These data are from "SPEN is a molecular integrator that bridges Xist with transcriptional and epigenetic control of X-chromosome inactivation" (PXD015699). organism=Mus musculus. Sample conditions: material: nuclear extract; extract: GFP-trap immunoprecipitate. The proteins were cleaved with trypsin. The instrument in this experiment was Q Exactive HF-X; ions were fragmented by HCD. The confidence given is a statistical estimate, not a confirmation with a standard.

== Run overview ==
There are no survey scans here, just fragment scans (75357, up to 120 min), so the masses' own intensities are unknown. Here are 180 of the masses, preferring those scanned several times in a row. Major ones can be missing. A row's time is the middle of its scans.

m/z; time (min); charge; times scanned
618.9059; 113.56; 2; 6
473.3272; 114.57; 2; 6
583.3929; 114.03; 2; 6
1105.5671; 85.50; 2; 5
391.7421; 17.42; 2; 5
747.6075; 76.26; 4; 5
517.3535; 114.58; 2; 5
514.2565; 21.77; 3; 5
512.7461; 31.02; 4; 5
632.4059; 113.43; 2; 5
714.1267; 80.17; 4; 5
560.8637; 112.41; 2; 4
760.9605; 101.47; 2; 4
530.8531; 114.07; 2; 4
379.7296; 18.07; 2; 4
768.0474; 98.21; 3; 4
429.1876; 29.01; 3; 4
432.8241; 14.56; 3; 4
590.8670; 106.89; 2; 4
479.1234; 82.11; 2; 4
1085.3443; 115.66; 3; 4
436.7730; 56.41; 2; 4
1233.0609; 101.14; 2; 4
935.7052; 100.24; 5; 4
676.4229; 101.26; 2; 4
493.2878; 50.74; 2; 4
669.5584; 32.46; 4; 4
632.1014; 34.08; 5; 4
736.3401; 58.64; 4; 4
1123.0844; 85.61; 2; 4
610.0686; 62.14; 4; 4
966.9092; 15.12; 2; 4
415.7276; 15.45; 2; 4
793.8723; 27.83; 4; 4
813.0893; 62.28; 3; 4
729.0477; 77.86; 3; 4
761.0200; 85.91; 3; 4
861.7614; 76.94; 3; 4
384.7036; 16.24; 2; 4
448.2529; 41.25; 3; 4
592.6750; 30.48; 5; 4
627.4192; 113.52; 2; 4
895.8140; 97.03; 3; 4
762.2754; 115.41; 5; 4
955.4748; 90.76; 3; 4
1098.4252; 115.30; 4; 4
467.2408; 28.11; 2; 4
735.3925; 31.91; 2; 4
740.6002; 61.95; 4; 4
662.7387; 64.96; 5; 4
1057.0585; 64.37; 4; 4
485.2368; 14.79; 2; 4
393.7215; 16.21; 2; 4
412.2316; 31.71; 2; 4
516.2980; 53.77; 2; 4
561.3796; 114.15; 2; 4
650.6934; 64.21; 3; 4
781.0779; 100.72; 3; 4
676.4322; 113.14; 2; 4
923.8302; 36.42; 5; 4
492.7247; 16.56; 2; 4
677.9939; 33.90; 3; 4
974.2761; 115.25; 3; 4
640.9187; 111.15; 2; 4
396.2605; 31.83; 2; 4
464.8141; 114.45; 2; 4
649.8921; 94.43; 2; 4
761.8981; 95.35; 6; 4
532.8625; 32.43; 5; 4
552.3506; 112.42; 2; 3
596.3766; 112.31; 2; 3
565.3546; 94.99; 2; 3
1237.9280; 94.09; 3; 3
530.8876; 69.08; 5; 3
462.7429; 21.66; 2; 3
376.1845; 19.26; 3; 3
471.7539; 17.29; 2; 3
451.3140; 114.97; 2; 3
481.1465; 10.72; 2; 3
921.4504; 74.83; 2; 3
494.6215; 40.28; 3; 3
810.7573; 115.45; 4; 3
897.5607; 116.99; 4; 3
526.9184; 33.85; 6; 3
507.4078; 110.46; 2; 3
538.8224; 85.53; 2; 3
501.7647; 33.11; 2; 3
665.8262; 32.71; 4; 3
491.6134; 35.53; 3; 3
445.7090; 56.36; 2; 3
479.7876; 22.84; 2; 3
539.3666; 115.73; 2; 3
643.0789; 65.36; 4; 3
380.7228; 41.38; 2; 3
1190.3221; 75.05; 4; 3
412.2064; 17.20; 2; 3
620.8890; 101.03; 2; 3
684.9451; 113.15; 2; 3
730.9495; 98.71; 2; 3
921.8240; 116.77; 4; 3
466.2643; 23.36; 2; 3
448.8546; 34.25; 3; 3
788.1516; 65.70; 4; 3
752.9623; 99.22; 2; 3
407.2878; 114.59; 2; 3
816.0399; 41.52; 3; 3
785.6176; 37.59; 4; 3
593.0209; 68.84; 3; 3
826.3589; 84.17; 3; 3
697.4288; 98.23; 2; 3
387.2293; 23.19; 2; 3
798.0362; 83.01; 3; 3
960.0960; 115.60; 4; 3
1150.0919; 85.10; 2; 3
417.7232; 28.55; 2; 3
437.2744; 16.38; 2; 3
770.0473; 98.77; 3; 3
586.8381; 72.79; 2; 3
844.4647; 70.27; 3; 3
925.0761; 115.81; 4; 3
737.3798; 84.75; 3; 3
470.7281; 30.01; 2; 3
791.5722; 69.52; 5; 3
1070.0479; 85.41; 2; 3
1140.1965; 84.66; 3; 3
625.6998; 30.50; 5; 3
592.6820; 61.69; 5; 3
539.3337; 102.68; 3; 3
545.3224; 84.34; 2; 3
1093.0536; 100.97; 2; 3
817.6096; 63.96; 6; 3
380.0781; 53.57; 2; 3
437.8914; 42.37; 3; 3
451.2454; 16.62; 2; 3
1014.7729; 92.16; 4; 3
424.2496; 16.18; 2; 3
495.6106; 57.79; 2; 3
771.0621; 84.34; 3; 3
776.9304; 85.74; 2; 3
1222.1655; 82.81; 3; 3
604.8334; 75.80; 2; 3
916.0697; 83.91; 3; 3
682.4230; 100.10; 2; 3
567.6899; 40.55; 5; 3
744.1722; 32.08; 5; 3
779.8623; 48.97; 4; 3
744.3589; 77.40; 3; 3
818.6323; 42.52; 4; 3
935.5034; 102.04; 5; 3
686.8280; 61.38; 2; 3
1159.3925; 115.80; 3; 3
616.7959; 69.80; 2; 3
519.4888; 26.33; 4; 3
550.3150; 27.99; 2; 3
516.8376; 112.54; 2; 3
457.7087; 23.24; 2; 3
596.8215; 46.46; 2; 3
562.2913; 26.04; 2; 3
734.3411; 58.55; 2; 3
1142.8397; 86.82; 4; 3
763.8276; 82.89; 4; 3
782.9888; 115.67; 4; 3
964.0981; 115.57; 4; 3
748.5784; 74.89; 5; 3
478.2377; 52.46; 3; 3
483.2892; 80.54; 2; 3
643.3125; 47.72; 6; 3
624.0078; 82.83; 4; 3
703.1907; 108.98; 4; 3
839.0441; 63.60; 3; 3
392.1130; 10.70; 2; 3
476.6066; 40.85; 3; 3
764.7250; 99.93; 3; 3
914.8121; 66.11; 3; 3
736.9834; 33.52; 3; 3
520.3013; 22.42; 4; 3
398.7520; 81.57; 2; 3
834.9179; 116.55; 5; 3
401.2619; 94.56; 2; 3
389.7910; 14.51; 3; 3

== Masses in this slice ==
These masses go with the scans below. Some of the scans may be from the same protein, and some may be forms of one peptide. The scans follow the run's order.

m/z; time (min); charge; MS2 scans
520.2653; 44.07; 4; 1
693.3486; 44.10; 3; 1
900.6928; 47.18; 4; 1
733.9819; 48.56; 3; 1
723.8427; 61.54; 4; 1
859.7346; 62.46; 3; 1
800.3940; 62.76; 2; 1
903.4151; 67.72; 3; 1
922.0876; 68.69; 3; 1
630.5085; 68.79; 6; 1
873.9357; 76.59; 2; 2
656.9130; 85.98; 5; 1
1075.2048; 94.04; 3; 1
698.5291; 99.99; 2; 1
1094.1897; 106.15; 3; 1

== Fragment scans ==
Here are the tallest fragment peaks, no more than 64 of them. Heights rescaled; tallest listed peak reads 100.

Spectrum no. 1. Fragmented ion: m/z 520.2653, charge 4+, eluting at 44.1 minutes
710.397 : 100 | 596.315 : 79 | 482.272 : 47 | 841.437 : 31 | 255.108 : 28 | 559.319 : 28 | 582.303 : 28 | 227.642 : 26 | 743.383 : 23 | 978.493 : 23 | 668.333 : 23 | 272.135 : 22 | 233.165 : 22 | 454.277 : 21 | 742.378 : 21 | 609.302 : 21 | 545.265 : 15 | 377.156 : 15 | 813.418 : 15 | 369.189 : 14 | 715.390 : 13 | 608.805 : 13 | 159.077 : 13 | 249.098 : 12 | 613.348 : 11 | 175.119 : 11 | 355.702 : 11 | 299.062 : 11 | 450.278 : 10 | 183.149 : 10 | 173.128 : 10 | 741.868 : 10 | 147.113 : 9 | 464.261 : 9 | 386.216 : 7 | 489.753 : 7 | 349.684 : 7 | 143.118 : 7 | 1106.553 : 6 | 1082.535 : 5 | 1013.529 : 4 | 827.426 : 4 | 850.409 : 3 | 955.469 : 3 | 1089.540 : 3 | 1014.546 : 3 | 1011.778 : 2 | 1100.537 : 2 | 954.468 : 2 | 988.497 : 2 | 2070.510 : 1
Candidate: DRPINFTQQHMPYFRK - 0.99
Source protein: Sentrin-specific protease 1 (Senp1, P59110)
Fragment annotation: y1 = 147.11; b2-NH3 = 255.11; b2 = 272.14; y5^2+ = 355.70; b3 = 369.19; y3 = 450.28; a4 = 454.28; b4-H2O = 464.26; b4 = 482.27; y7^2+ = 489.75; y8-NH3^2+ = 545.27; b5 = 596.32; y9-NH3^2+ = 609.30; y4 = 613.35; y10^2+ = 668.33; y5 = 710.40; a6 = 715.39; y11^2+ = 741.87; b6 = 743.38; y6 = 841.44; b8-NH3 = 955.47; y7 = 978.49; b9-H2O = 1082.54; b9 = 1100.54; y8 = 1106.55

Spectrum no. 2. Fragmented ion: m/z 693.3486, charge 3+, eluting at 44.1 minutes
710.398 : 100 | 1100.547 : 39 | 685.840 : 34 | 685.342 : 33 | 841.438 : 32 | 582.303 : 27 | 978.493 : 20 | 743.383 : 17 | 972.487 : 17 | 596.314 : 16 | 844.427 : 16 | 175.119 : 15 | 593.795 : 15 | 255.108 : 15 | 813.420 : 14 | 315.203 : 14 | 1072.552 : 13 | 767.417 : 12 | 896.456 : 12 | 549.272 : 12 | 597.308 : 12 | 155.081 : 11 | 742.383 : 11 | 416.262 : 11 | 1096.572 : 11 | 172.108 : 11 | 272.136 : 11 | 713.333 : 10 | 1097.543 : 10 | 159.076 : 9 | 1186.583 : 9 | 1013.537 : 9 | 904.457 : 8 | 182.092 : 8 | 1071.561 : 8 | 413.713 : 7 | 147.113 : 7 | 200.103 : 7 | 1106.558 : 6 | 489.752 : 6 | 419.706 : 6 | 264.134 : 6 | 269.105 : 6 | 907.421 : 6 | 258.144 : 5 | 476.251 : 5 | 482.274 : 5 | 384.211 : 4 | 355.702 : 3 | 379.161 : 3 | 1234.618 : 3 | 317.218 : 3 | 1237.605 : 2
The same neutral mass as scan 1, in a different charge state and at about the same time. The peaks in common include that scan's b9, y1, y5, y5^2+, y6, y7, y7^2+ and y8.
Candidate: DRPINFTQQHMPYFRK - 0.99
Source protein: Sentrin-specific protease 1 (Senp1, P59110)
Fragment annotation: y1 = 147.11; b2-NH3 = 255.11; int HM = 269.11; b2 = 272.14; y5^2+ = 355.70; b7-H2O^2+ = 413.71; int INFT = 476.25; b4 = 482.27; y7^2+ = 489.75; b5 = 596.31; y5 = 710.40; b6 = 743.38; y6 = 841.44; b7 = 844.43; b8 = 972.49; y7 = 978.49; a9 = 1072.55; b9 = 1100.55; y8 = 1106.56; y9 = 1234.62; b10 = 1237.61

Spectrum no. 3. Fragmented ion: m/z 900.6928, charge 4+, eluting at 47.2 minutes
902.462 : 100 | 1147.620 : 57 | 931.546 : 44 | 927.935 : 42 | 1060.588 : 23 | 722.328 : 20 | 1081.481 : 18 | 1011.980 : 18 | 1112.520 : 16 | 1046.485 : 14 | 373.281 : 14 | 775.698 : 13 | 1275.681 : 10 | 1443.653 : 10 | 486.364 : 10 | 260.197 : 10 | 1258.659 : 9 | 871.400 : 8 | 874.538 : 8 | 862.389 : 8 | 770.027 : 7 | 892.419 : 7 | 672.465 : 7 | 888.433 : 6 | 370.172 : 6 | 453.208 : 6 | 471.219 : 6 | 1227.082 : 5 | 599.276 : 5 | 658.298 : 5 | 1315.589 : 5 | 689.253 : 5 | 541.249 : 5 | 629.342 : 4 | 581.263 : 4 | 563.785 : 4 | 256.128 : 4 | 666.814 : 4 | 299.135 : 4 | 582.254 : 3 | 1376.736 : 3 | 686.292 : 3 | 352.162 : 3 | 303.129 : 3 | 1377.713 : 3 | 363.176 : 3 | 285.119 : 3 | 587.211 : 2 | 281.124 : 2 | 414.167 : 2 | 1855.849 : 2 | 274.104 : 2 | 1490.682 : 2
Candidate: DSDPHHHLAAPHQPNSLPASNTQSEGSDSVILLK - 0.99
Source protein: Sentrin-specific protease 1 (Senp1, P59110)
Fragment annotation: int PAS = 256.13; y2 = 260.20; int SEG = 274.10; int PNS-H2O = 281.12; int SNT-H2O = 285.12; int PNS = 299.14; int SNT = 303.13; int PHQ = 363.18; int PASN = 370.17; y3 = 373.28; int PASNT = 471.22; y4 = 486.36; b10^2+ = 541.25; b16^3+ = 581.26; int PASNTQ = 599.28; y12-H2O^2+ = 629.34; b12^2+ = 658.30; y6 = 672.47; b13^2+ = 722.33; b22^3+ = 775.70; b16-H2O^2+ = 862.39; b16^2+ = 871.40; b17^2+ = 927.94; y9 = 931.55; b19^2+ = 1011.98; b20-H2O^2+ = 1046.49; y10 = 1060.59; b10 = 1081.48; b21^2+ = 1112.52; y11 = 1147.62; b23^2+ = 1227.08; y12-NH3 = 1258.66; y12 = 1275.68; b12 = 1315.59; y13 = 1376.74; b13 = 1443.65

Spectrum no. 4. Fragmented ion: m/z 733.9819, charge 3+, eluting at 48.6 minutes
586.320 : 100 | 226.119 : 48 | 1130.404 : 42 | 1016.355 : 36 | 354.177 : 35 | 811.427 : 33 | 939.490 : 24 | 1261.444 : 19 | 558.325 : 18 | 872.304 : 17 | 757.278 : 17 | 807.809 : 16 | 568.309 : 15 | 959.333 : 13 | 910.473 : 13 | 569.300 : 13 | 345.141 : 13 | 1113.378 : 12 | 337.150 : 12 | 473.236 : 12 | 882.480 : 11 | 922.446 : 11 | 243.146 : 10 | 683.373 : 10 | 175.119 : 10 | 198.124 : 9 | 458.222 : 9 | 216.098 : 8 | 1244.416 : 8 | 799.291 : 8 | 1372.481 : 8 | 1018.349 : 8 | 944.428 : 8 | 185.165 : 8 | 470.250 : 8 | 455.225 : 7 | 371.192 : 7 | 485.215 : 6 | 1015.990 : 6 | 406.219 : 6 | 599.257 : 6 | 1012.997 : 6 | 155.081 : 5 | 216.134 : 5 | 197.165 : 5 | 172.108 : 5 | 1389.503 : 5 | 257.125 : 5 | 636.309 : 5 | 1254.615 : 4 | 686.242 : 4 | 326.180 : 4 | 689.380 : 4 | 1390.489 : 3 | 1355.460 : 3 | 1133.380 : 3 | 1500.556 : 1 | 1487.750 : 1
Candidate: none found

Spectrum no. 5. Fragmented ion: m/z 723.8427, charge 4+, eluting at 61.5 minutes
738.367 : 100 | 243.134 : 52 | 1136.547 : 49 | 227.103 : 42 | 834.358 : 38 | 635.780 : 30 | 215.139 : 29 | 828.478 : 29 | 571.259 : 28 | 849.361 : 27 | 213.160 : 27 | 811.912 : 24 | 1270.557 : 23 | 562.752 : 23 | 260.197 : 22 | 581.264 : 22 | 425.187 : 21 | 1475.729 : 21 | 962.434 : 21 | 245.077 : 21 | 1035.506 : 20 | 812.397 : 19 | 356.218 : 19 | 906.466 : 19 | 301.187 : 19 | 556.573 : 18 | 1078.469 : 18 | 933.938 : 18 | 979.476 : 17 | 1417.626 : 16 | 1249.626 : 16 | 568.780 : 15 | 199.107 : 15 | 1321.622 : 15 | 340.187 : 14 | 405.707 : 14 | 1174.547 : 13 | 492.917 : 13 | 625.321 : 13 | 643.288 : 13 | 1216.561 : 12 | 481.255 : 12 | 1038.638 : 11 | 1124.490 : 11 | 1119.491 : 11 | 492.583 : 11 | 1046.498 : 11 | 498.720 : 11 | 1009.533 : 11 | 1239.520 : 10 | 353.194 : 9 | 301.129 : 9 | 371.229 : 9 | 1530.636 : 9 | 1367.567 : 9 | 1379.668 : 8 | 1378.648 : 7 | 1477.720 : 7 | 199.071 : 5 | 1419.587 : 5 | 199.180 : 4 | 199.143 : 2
Candidate: KSHQLTDSEDEFPEITEEMEKEIK - 0.99
Source protein: Sentrin-specific protease 1 (Senp1, P59110)
Fragment annotation: b2-NH3 = 199.11; int LT = 215.14; int PE = 227.10; int EI = 243.13; int ED = 245.08; y2 = 260.20; int PEI = 340.19; b3 = 353.19; y3-H2O = 371.23; b7^2+ = 405.71; b4 = 481.26; y12^3+ = 492.58; y12^3+ isotope = 492.92; b10-NH3^2+ = 562.75; y9^2+ = 568.78; b10^2+ = 571.26; y10^2+ = 625.32; b11^2+ = 635.78; y12^2+ = 738.37; y13^2+ = 811.91; y7 = 906.47; y15^2+ = 933.94; y8 = 1035.51; b10-NH3 = 1124.49; y9 = 1136.55; y10 = 1249.63; b11 = 1270.56; b12 = 1417.63; y12 = 1475.73

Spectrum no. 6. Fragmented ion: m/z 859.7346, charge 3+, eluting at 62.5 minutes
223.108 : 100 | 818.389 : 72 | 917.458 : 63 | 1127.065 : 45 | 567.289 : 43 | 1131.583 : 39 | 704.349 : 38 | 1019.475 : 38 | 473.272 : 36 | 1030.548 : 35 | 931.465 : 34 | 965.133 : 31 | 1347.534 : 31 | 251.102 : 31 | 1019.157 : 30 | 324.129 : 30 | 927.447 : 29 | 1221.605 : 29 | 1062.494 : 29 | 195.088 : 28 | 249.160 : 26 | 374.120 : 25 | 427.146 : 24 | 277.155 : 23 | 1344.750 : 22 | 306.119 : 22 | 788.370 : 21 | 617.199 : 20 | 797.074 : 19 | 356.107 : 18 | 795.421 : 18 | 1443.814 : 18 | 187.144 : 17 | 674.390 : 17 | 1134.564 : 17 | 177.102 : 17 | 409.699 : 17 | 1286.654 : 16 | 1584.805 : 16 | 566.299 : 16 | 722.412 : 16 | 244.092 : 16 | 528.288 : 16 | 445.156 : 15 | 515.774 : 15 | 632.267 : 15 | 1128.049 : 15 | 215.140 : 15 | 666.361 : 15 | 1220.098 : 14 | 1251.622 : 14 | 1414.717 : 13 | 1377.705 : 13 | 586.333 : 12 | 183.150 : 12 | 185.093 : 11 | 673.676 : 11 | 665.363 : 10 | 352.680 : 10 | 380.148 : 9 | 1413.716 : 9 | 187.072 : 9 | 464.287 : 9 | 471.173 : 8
Candidate: (ac)-DDTADGVKMDAGEVTLVNHGSTFR - 0.90
Source protein: Sentrin-specific protease 1 (Senp1, P59110)
Fragment annotation: int ADG = 244.09; y6^2+ = 352.68; b3-H2O = 356.11; b3 = 374.12; y7^2+ = 409.70; b4-H2O = 427.15; b4 = 445.16; y9^2+ = 515.77; y10^2+ = 566.30; y5 = 567.29; b6 = 617.20; y6 = 704.35; y7 = 818.39; y8 = 917.46; y17^2+ = 931.47; y9 = 1030.55; y10 = 1131.58; b13 = 1347.53

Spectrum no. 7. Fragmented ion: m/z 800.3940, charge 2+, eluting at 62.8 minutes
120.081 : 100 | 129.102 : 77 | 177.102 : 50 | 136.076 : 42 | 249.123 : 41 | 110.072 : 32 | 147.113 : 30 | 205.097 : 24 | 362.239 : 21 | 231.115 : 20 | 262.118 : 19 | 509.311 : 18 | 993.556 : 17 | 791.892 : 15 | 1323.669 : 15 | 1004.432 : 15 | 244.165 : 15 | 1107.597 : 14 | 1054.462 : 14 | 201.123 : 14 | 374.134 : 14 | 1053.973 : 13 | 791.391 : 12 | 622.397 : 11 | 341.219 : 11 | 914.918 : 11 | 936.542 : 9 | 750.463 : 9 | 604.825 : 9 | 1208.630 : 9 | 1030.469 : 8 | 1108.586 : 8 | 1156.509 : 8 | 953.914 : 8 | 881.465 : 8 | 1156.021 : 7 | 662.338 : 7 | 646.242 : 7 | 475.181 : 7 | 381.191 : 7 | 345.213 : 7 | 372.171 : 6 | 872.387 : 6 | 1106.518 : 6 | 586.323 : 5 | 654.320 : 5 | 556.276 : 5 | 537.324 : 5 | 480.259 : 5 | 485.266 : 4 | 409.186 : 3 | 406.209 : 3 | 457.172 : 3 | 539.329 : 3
Candidate: EFDTNGWQLFSKK - 0.99
Source protein: Sentrin-specific protease 1 (Senp1, P59110)
Fragment annotation: imm(F) = 120.08; y1-H2O = 129.10; y1 = 147.11; a2 = 249.12; y3-NH3 = 345.21; y3 = 362.24; b3-H2O = 374.13; b4-H2O = 475.18; y4 = 509.31; y10^2+ = 604.83; y5 = 622.40; b6-H2O = 646.24; y11^2+ = 662.34; y6 = 750.46; p-H2O^2+ = 791.39; p-NH3^2+ = 791.89; y7 = 936.54; y8 = 993.56; y9 = 1107.60; y10 = 1208.63; y11 = 1323.67

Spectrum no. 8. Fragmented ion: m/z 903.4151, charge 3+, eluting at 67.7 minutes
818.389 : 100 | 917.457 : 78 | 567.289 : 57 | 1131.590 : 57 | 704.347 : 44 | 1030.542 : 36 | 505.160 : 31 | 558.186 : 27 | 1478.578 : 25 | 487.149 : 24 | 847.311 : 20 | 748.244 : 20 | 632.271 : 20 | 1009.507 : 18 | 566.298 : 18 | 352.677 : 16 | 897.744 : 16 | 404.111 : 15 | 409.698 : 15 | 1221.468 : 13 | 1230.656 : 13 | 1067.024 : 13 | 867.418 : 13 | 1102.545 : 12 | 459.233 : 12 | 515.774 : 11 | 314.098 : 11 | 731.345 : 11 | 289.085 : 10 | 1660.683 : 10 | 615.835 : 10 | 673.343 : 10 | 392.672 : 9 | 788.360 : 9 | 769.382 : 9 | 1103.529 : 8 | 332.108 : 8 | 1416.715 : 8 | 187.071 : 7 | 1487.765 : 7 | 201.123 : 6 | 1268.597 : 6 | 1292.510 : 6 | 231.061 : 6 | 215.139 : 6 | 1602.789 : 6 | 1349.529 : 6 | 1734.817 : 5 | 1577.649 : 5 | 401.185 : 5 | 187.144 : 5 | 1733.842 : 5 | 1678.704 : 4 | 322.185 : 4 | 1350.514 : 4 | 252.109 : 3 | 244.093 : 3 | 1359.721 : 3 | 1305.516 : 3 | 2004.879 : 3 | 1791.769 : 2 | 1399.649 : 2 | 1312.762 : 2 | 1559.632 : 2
Compared with scan 6, the neutral mass is about 131.04 Da heavier. The peaks in common include scan 6's y6^2+, y7, y7^2+, y8, y9, y9^2+, y10 and y10^2+. Moved by the same mass: that scan's b3 to 505.16 (b4 here), b6 to 748.24 (b7 here), b13 to 1478.58 (b14 here).
Candidate: (ac)-MDDTADGVKMDAGEVTLVNHGSTFR - 0.99
Source protein: Sentrin-specific protease 1 (Senp1, P59110)
Fragment annotation: int AD = 187.07; int TL-CO = 187.14; int VT = 201.12; int TL = 215.14; int DD = 231.06; int ADG = 244.09; int NH = 252.11; b2 = 289.09; int DDT-H2O = 314.10; y2 = 322.19; int DDT = 332.11; y6^2+ = 352.68; y7-NH3^2+ = 401.19; b3 = 404.11; y7^2+ = 409.70; y8^2+ = 459.23; b4-H2O = 487.15; b4 = 505.16; y9^2+ = 515.77; b5-H2O = 558.19; y10^2+ = 566.30; y5 = 567.29; y11^2+ = 615.84; y6 = 704.35; b7 = 748.24; y7 = 818.39; b8 = 847.31; y16^2+ = 867.42; p-NH3^3+ = 897.74; y8 = 917.46; y19^2+ = 1009.51; y9 = 1030.54; y20^2+ = 1067.02; y21^2+ = 1102.55; y10 = 1131.59; b11 = 1221.47; y11 = 1230.66; b12 = 1292.51; b13 = 1349.53; y13 = 1416.72; b14 = 1478.58; y14 = 1487.77; b15-H2O = 1559.63; b15 = 1577.65; y15 = 1602.79; b16-H2O = 1660.68; b16 = 1678.70; y16 = 1733.84; b17 = 1791.77; b19 = 2004.88

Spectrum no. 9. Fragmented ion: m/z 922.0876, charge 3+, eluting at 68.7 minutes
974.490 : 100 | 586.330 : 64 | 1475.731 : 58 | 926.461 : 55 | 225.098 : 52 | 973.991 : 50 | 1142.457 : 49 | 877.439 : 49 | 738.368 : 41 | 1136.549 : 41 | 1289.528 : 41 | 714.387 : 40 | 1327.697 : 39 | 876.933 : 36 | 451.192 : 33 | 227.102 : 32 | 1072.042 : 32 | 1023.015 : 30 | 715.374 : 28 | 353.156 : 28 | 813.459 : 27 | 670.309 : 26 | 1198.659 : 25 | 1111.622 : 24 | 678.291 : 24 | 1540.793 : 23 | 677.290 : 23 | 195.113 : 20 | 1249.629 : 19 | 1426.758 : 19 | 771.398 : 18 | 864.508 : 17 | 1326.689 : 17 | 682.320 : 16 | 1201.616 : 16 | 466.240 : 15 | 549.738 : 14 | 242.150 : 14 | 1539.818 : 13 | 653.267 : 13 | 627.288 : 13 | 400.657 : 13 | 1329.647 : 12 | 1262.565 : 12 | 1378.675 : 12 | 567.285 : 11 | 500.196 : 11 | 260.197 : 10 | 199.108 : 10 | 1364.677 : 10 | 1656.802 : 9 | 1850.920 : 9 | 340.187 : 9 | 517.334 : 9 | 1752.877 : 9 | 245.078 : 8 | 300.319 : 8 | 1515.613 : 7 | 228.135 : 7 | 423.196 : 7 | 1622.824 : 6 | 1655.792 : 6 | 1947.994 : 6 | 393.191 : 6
Compared with scan 5, this peptide measures about 128.10 Da lighter. Shared peaks include that scan's y2, y9, y10, y12 and y12^2+. Moved by the same mass: that scan's b3 to 225.10 (b2 here), b4 to 353.16 (b3 here), b11 to 1142.46 (b10 here), b12 to 1289.53 (b11 here).
Candidate: SHQLTDSEDEFPEITEEMEKEIK - 0.99
Source protein: Sentrin-specific protease 1 (Senp1, P59110)
Fragment annotation: b2 = 225.10; y2 = 260.20; int PEI = 340.19; b3 = 353.16; b4 = 466.24; y4 = 517.33; b5 = 567.29; b6 = 682.32; y12^2+ = 738.37; y9 = 1136.55; b10 = 1142.46; y10 = 1249.63; b11 = 1289.53; y11 = 1378.68; y12 = 1475.73; b13 = 1515.61

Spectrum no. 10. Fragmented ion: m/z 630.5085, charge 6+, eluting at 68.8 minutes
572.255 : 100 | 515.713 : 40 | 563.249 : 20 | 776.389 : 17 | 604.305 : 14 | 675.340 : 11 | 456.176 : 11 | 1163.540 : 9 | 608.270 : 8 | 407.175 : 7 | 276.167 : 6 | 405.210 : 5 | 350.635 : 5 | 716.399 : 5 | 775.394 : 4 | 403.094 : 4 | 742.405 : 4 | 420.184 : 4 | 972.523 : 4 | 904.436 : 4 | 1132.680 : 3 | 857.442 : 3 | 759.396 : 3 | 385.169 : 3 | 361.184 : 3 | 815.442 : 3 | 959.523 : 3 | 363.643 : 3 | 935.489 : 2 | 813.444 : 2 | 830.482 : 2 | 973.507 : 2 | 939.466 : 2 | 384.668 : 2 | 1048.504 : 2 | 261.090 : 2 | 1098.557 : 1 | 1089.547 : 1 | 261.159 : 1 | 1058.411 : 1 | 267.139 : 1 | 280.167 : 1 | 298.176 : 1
Candidate: LQEQEHAVLDSVELHLRVPLEKEIPVTAAQETR - 0.60
Source protein: Sentrin-specific protease 1 (Senp1, P59110), if the peptide is right
Fragment annotation: y4^2+ = 267.14; y2 = 276.17; y3 = 405.21; y5 = 604.31; y6 = 675.34; y7 = 776.39; y8-H2O = 857.44; y9 = 972.52

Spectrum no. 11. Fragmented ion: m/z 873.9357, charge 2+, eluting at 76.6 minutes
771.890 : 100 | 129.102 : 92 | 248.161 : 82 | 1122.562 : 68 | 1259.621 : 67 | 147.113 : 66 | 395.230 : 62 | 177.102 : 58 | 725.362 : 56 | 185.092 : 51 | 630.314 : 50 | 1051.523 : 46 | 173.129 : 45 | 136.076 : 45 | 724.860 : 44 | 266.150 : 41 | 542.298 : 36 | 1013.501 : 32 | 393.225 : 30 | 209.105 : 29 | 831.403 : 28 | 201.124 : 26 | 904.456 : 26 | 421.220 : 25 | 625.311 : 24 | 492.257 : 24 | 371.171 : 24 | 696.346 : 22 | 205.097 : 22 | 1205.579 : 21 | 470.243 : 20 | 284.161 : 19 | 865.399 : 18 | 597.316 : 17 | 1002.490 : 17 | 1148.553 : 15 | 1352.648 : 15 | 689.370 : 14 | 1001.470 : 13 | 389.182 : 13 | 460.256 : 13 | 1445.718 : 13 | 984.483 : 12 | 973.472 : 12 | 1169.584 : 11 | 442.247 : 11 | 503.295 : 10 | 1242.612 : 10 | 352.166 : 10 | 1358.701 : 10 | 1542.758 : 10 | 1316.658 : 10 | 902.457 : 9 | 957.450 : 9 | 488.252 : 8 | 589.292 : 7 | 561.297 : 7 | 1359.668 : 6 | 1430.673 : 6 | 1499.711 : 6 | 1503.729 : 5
Candidate: GFPSVHAFNTFFFTK - 0.99
Source protein: Sentrin-specific protease 1 (Senp1, P59110)
Fragment annotation: y1-H2O = 129.10; y1 = 147.11; a2 = 177.10; int PS = 185.09; b2 = 205.10; int HA = 209.11; y2 = 248.16; int PSV-H2O = 266.15; int PSV = 284.16; b4-H2O = 371.17; b4 = 389.18; y3 = 395.23; int PSVH = 421.22; a5 = 460.26; b5-H2O = 470.24; b5 = 488.25; int PSVHA = 492.26; y4 = 542.30; a6 = 597.32; b6 = 625.31; y10^2+ = 630.31; y5 = 689.37; b7 = 696.35; y13^2+ = 771.89; y7 = 904.46; b9 = 957.45; y8 = 1051.52; y9 = 1122.56; b11 = 1205.58; y10 = 1259.62; b12 = 1352.65; y11 = 1358.70; y12 = 1445.72; b13 = 1499.71; y13 = 1542.76

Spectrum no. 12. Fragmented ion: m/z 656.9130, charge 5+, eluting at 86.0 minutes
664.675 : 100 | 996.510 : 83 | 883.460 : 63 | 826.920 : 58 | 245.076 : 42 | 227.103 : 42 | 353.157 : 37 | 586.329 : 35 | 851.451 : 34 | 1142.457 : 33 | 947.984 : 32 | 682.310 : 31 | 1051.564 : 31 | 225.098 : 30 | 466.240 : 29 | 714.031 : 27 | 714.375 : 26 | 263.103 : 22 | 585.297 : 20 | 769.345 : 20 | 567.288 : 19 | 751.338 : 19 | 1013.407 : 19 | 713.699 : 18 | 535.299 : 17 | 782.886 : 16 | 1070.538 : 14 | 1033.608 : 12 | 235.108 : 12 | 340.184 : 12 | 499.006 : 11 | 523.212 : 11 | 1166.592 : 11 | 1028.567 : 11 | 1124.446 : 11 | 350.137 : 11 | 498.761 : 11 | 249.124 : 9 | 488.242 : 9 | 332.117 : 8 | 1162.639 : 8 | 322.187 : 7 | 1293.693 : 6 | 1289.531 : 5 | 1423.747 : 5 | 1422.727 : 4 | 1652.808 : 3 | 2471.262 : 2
Relative to scan 9, the neutral mass is about 516.29 Da heavier. Shared peaks include scan 9's b2, b3, b4, b5, b6, b10 and b11. Shifted by that mass, divided by the ion's charge: that scan's y4 to 1033.61 (y8 here), y9 to 1652.81 (y13 here), y12^2+ to 996.51 (y16^2+ here).
Candidate: SHQLTDSEDEFPEITEEMEKEIKNVFR - 0.99
Source protein: Sentrin-specific protease 1 (Senp1, P59110)
Fragment annotation: b2 = 225.10; int PE = 227.10; int ED = 245.08; y2 = 322.19; int PEI = 340.18; b3 = 353.16; b4 = 466.24; y4 = 535.30; b5 = 567.29; y16^3+ = 664.68; b6 = 682.31; y17^3+ = 713.70; y17^3+ isotope = 714.03; b7-H2O = 751.34; b7 = 769.35; y13^2+ = 826.92; y14^2+ = 883.46; y15^2+ = 947.98; y16^2+ = 996.51; b9 = 1013.41; y8 = 1033.61; b10 = 1142.46; b11 = 1289.53; y10 = 1293.69; y11 = 1422.73; y13 = 1652.81

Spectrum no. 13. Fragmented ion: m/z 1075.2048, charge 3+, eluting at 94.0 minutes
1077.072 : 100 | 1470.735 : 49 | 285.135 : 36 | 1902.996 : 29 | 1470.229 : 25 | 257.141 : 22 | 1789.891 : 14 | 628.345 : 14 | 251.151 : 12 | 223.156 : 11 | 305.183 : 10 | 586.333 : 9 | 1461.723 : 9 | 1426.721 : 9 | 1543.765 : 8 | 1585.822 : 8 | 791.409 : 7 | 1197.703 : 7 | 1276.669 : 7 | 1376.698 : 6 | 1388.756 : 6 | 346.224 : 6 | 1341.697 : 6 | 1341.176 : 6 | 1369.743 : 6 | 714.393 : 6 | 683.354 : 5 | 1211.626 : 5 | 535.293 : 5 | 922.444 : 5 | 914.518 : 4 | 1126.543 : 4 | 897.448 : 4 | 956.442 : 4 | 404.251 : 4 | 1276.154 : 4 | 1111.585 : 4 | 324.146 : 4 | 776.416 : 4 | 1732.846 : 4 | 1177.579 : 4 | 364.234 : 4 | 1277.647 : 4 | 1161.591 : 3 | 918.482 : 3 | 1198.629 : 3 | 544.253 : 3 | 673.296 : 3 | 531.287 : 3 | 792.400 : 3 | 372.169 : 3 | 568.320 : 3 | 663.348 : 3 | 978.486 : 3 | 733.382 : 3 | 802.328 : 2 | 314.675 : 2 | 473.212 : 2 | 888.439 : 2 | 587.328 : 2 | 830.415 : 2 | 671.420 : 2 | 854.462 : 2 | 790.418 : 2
Candidate: HFSTAEETVQEEEKEIYRQLLQMVTGK - 0.90
Source protein: Sentrin-specific protease 1 (Senp1, P59110)
Fragment annotation: a2 = 257.14; b2 = 285.14; y3 = 305.18; b3 = 372.17; y4 = 404.25; b4 = 473.21; y5 = 535.29; b5 = 544.25; y6 = 663.35; b6 = 673.30; b7 = 802.33; y18^2+ = 1111.59; y20^2+ = 1211.63; y21^2+ = 1276.15; y24^2+ = 1426.72; y25-NH3^2+ = 1461.72; y25^2+ = 1470.23; y25^2+ isotope = 1470.74; y26^2+ = 1543.77

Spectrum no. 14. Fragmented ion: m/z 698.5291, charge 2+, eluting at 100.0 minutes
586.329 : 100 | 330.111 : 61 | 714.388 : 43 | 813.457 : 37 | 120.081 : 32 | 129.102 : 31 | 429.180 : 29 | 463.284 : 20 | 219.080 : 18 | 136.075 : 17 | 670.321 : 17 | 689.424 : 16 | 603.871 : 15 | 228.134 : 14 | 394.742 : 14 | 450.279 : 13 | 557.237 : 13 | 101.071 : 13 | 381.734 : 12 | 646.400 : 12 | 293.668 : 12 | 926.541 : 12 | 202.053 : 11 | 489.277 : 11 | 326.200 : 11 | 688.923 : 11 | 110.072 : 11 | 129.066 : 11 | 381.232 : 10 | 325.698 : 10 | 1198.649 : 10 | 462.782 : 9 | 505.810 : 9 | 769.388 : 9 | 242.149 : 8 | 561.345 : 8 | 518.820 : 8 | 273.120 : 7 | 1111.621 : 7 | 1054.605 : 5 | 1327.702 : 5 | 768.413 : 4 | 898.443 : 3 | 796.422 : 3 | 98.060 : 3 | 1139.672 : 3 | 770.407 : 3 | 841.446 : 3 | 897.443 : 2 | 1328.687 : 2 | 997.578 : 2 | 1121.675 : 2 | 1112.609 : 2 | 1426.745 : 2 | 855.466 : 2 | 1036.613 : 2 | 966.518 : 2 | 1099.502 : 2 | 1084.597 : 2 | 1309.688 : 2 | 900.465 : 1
Candidate: no confident match

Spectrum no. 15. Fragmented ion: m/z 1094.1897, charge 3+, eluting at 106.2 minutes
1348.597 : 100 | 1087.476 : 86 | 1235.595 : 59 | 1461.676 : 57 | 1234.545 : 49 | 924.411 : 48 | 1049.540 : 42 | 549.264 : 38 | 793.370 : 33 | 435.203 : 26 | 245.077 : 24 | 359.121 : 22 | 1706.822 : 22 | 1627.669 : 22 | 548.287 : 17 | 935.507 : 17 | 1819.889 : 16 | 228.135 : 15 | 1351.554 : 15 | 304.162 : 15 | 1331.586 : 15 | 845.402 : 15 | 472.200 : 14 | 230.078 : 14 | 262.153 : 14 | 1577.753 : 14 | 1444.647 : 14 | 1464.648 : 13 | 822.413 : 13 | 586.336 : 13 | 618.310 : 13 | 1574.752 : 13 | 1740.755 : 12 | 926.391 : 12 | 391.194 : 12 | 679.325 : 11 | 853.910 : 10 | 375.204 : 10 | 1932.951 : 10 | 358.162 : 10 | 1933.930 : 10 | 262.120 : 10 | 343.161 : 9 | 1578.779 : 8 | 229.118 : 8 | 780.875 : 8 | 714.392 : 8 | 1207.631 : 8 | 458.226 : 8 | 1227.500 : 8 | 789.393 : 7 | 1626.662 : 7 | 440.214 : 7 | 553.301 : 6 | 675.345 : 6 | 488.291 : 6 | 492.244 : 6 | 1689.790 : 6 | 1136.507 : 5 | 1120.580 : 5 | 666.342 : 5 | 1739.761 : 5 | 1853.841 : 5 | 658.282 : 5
Candidate: DIQTLNHLNWLNDEIINFYMNMLMER - 0.99
Source protein: Sentrin-specific protease 1 (Senp1, P59110)
Fragment annotation: int LN = 228.14; b2 = 229.12; int ND = 230.08; int DE = 245.08; int NF = 262.12; y2 = 304.16; int LND = 343.16; int DEI = 358.16; int NDE = 359.12; int INF = 375.20; y3 = 435.20; b4-H2O = 440.21; b4 = 458.23; int IINF = 488.29; y4 = 548.29; b5-H2O = 553.30; b10^2+ = 618.31; b11-NH3^2+ = 666.34; y5 = 679.33; b13-NH3^2+ = 780.88; b13^2+ = 789.39; y6 = 793.37; b7 = 822.41; b14-NH3^2+ = 845.40; b14^2+ = 853.91; y7 = 924.41; b8 = 935.51; b9 = 1049.54; y8 = 1087.48; y9 = 1234.55; y10 = 1348.60; y11-NH3 = 1444.65; y11 = 1461.68; y12 = 1574.75; b13 = 1577.75; b14-NH3 = 1689.79; b14 = 1706.82; b15 = 1819.89

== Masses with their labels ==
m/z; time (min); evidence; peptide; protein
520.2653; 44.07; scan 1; DRPINFTQQHMPYFRK; Senp1
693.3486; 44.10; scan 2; DRPINFTQQHMPYFRK; Senp1
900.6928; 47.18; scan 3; DSDPHHHLAAPHQPNSLPASNTQSEGSDSVILLK; Senp1
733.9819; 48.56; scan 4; not assigned; -
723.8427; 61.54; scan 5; KSHQLTDSEDEFPEITEEMEKEIK; Senp1
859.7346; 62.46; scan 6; (ac)-DDTADGVKMDAGEVTLVNHGSTFR; Senp1
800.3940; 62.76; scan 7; EFDTNGWQLFSKK; Senp1
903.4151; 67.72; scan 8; (ac)-MDDTADGVKMDAGEVTLVNHGSTFR; Senp1
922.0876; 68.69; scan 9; SHQLTDSEDEFPEITEEMEKEIK; Senp1
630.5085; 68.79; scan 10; LQEQEHAVLDSVELHLRVPLEKEIPVTAAQETR (uncertain); Senp1, if the peptide is right
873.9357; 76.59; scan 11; GFPSVHAFNTFFFTK; Senp1
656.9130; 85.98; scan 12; SHQLTDSEDEFPEITEEMEKEIKNVFR; Senp1
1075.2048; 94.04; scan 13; HFSTAEETVQEEEKEIYRQLLQMVTGK; Senp1
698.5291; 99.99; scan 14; not assigned; -
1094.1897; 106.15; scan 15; DIQTLNHLNWLNDEIINFYMNMLMER; Senp1

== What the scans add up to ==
- Scans 1, 2, 3, 5, 6, 7, 8, 9, 11, 12, 13 and 15: 11 peptides of Sentrin-specific protease 1 (Senp1, P59110). These scans cover residues 1-25, 178-204, 285-318, 405-432, 452-477, 482-496, 574-586 and 613-628 of its 640 residues. Scan 10 may belong here too.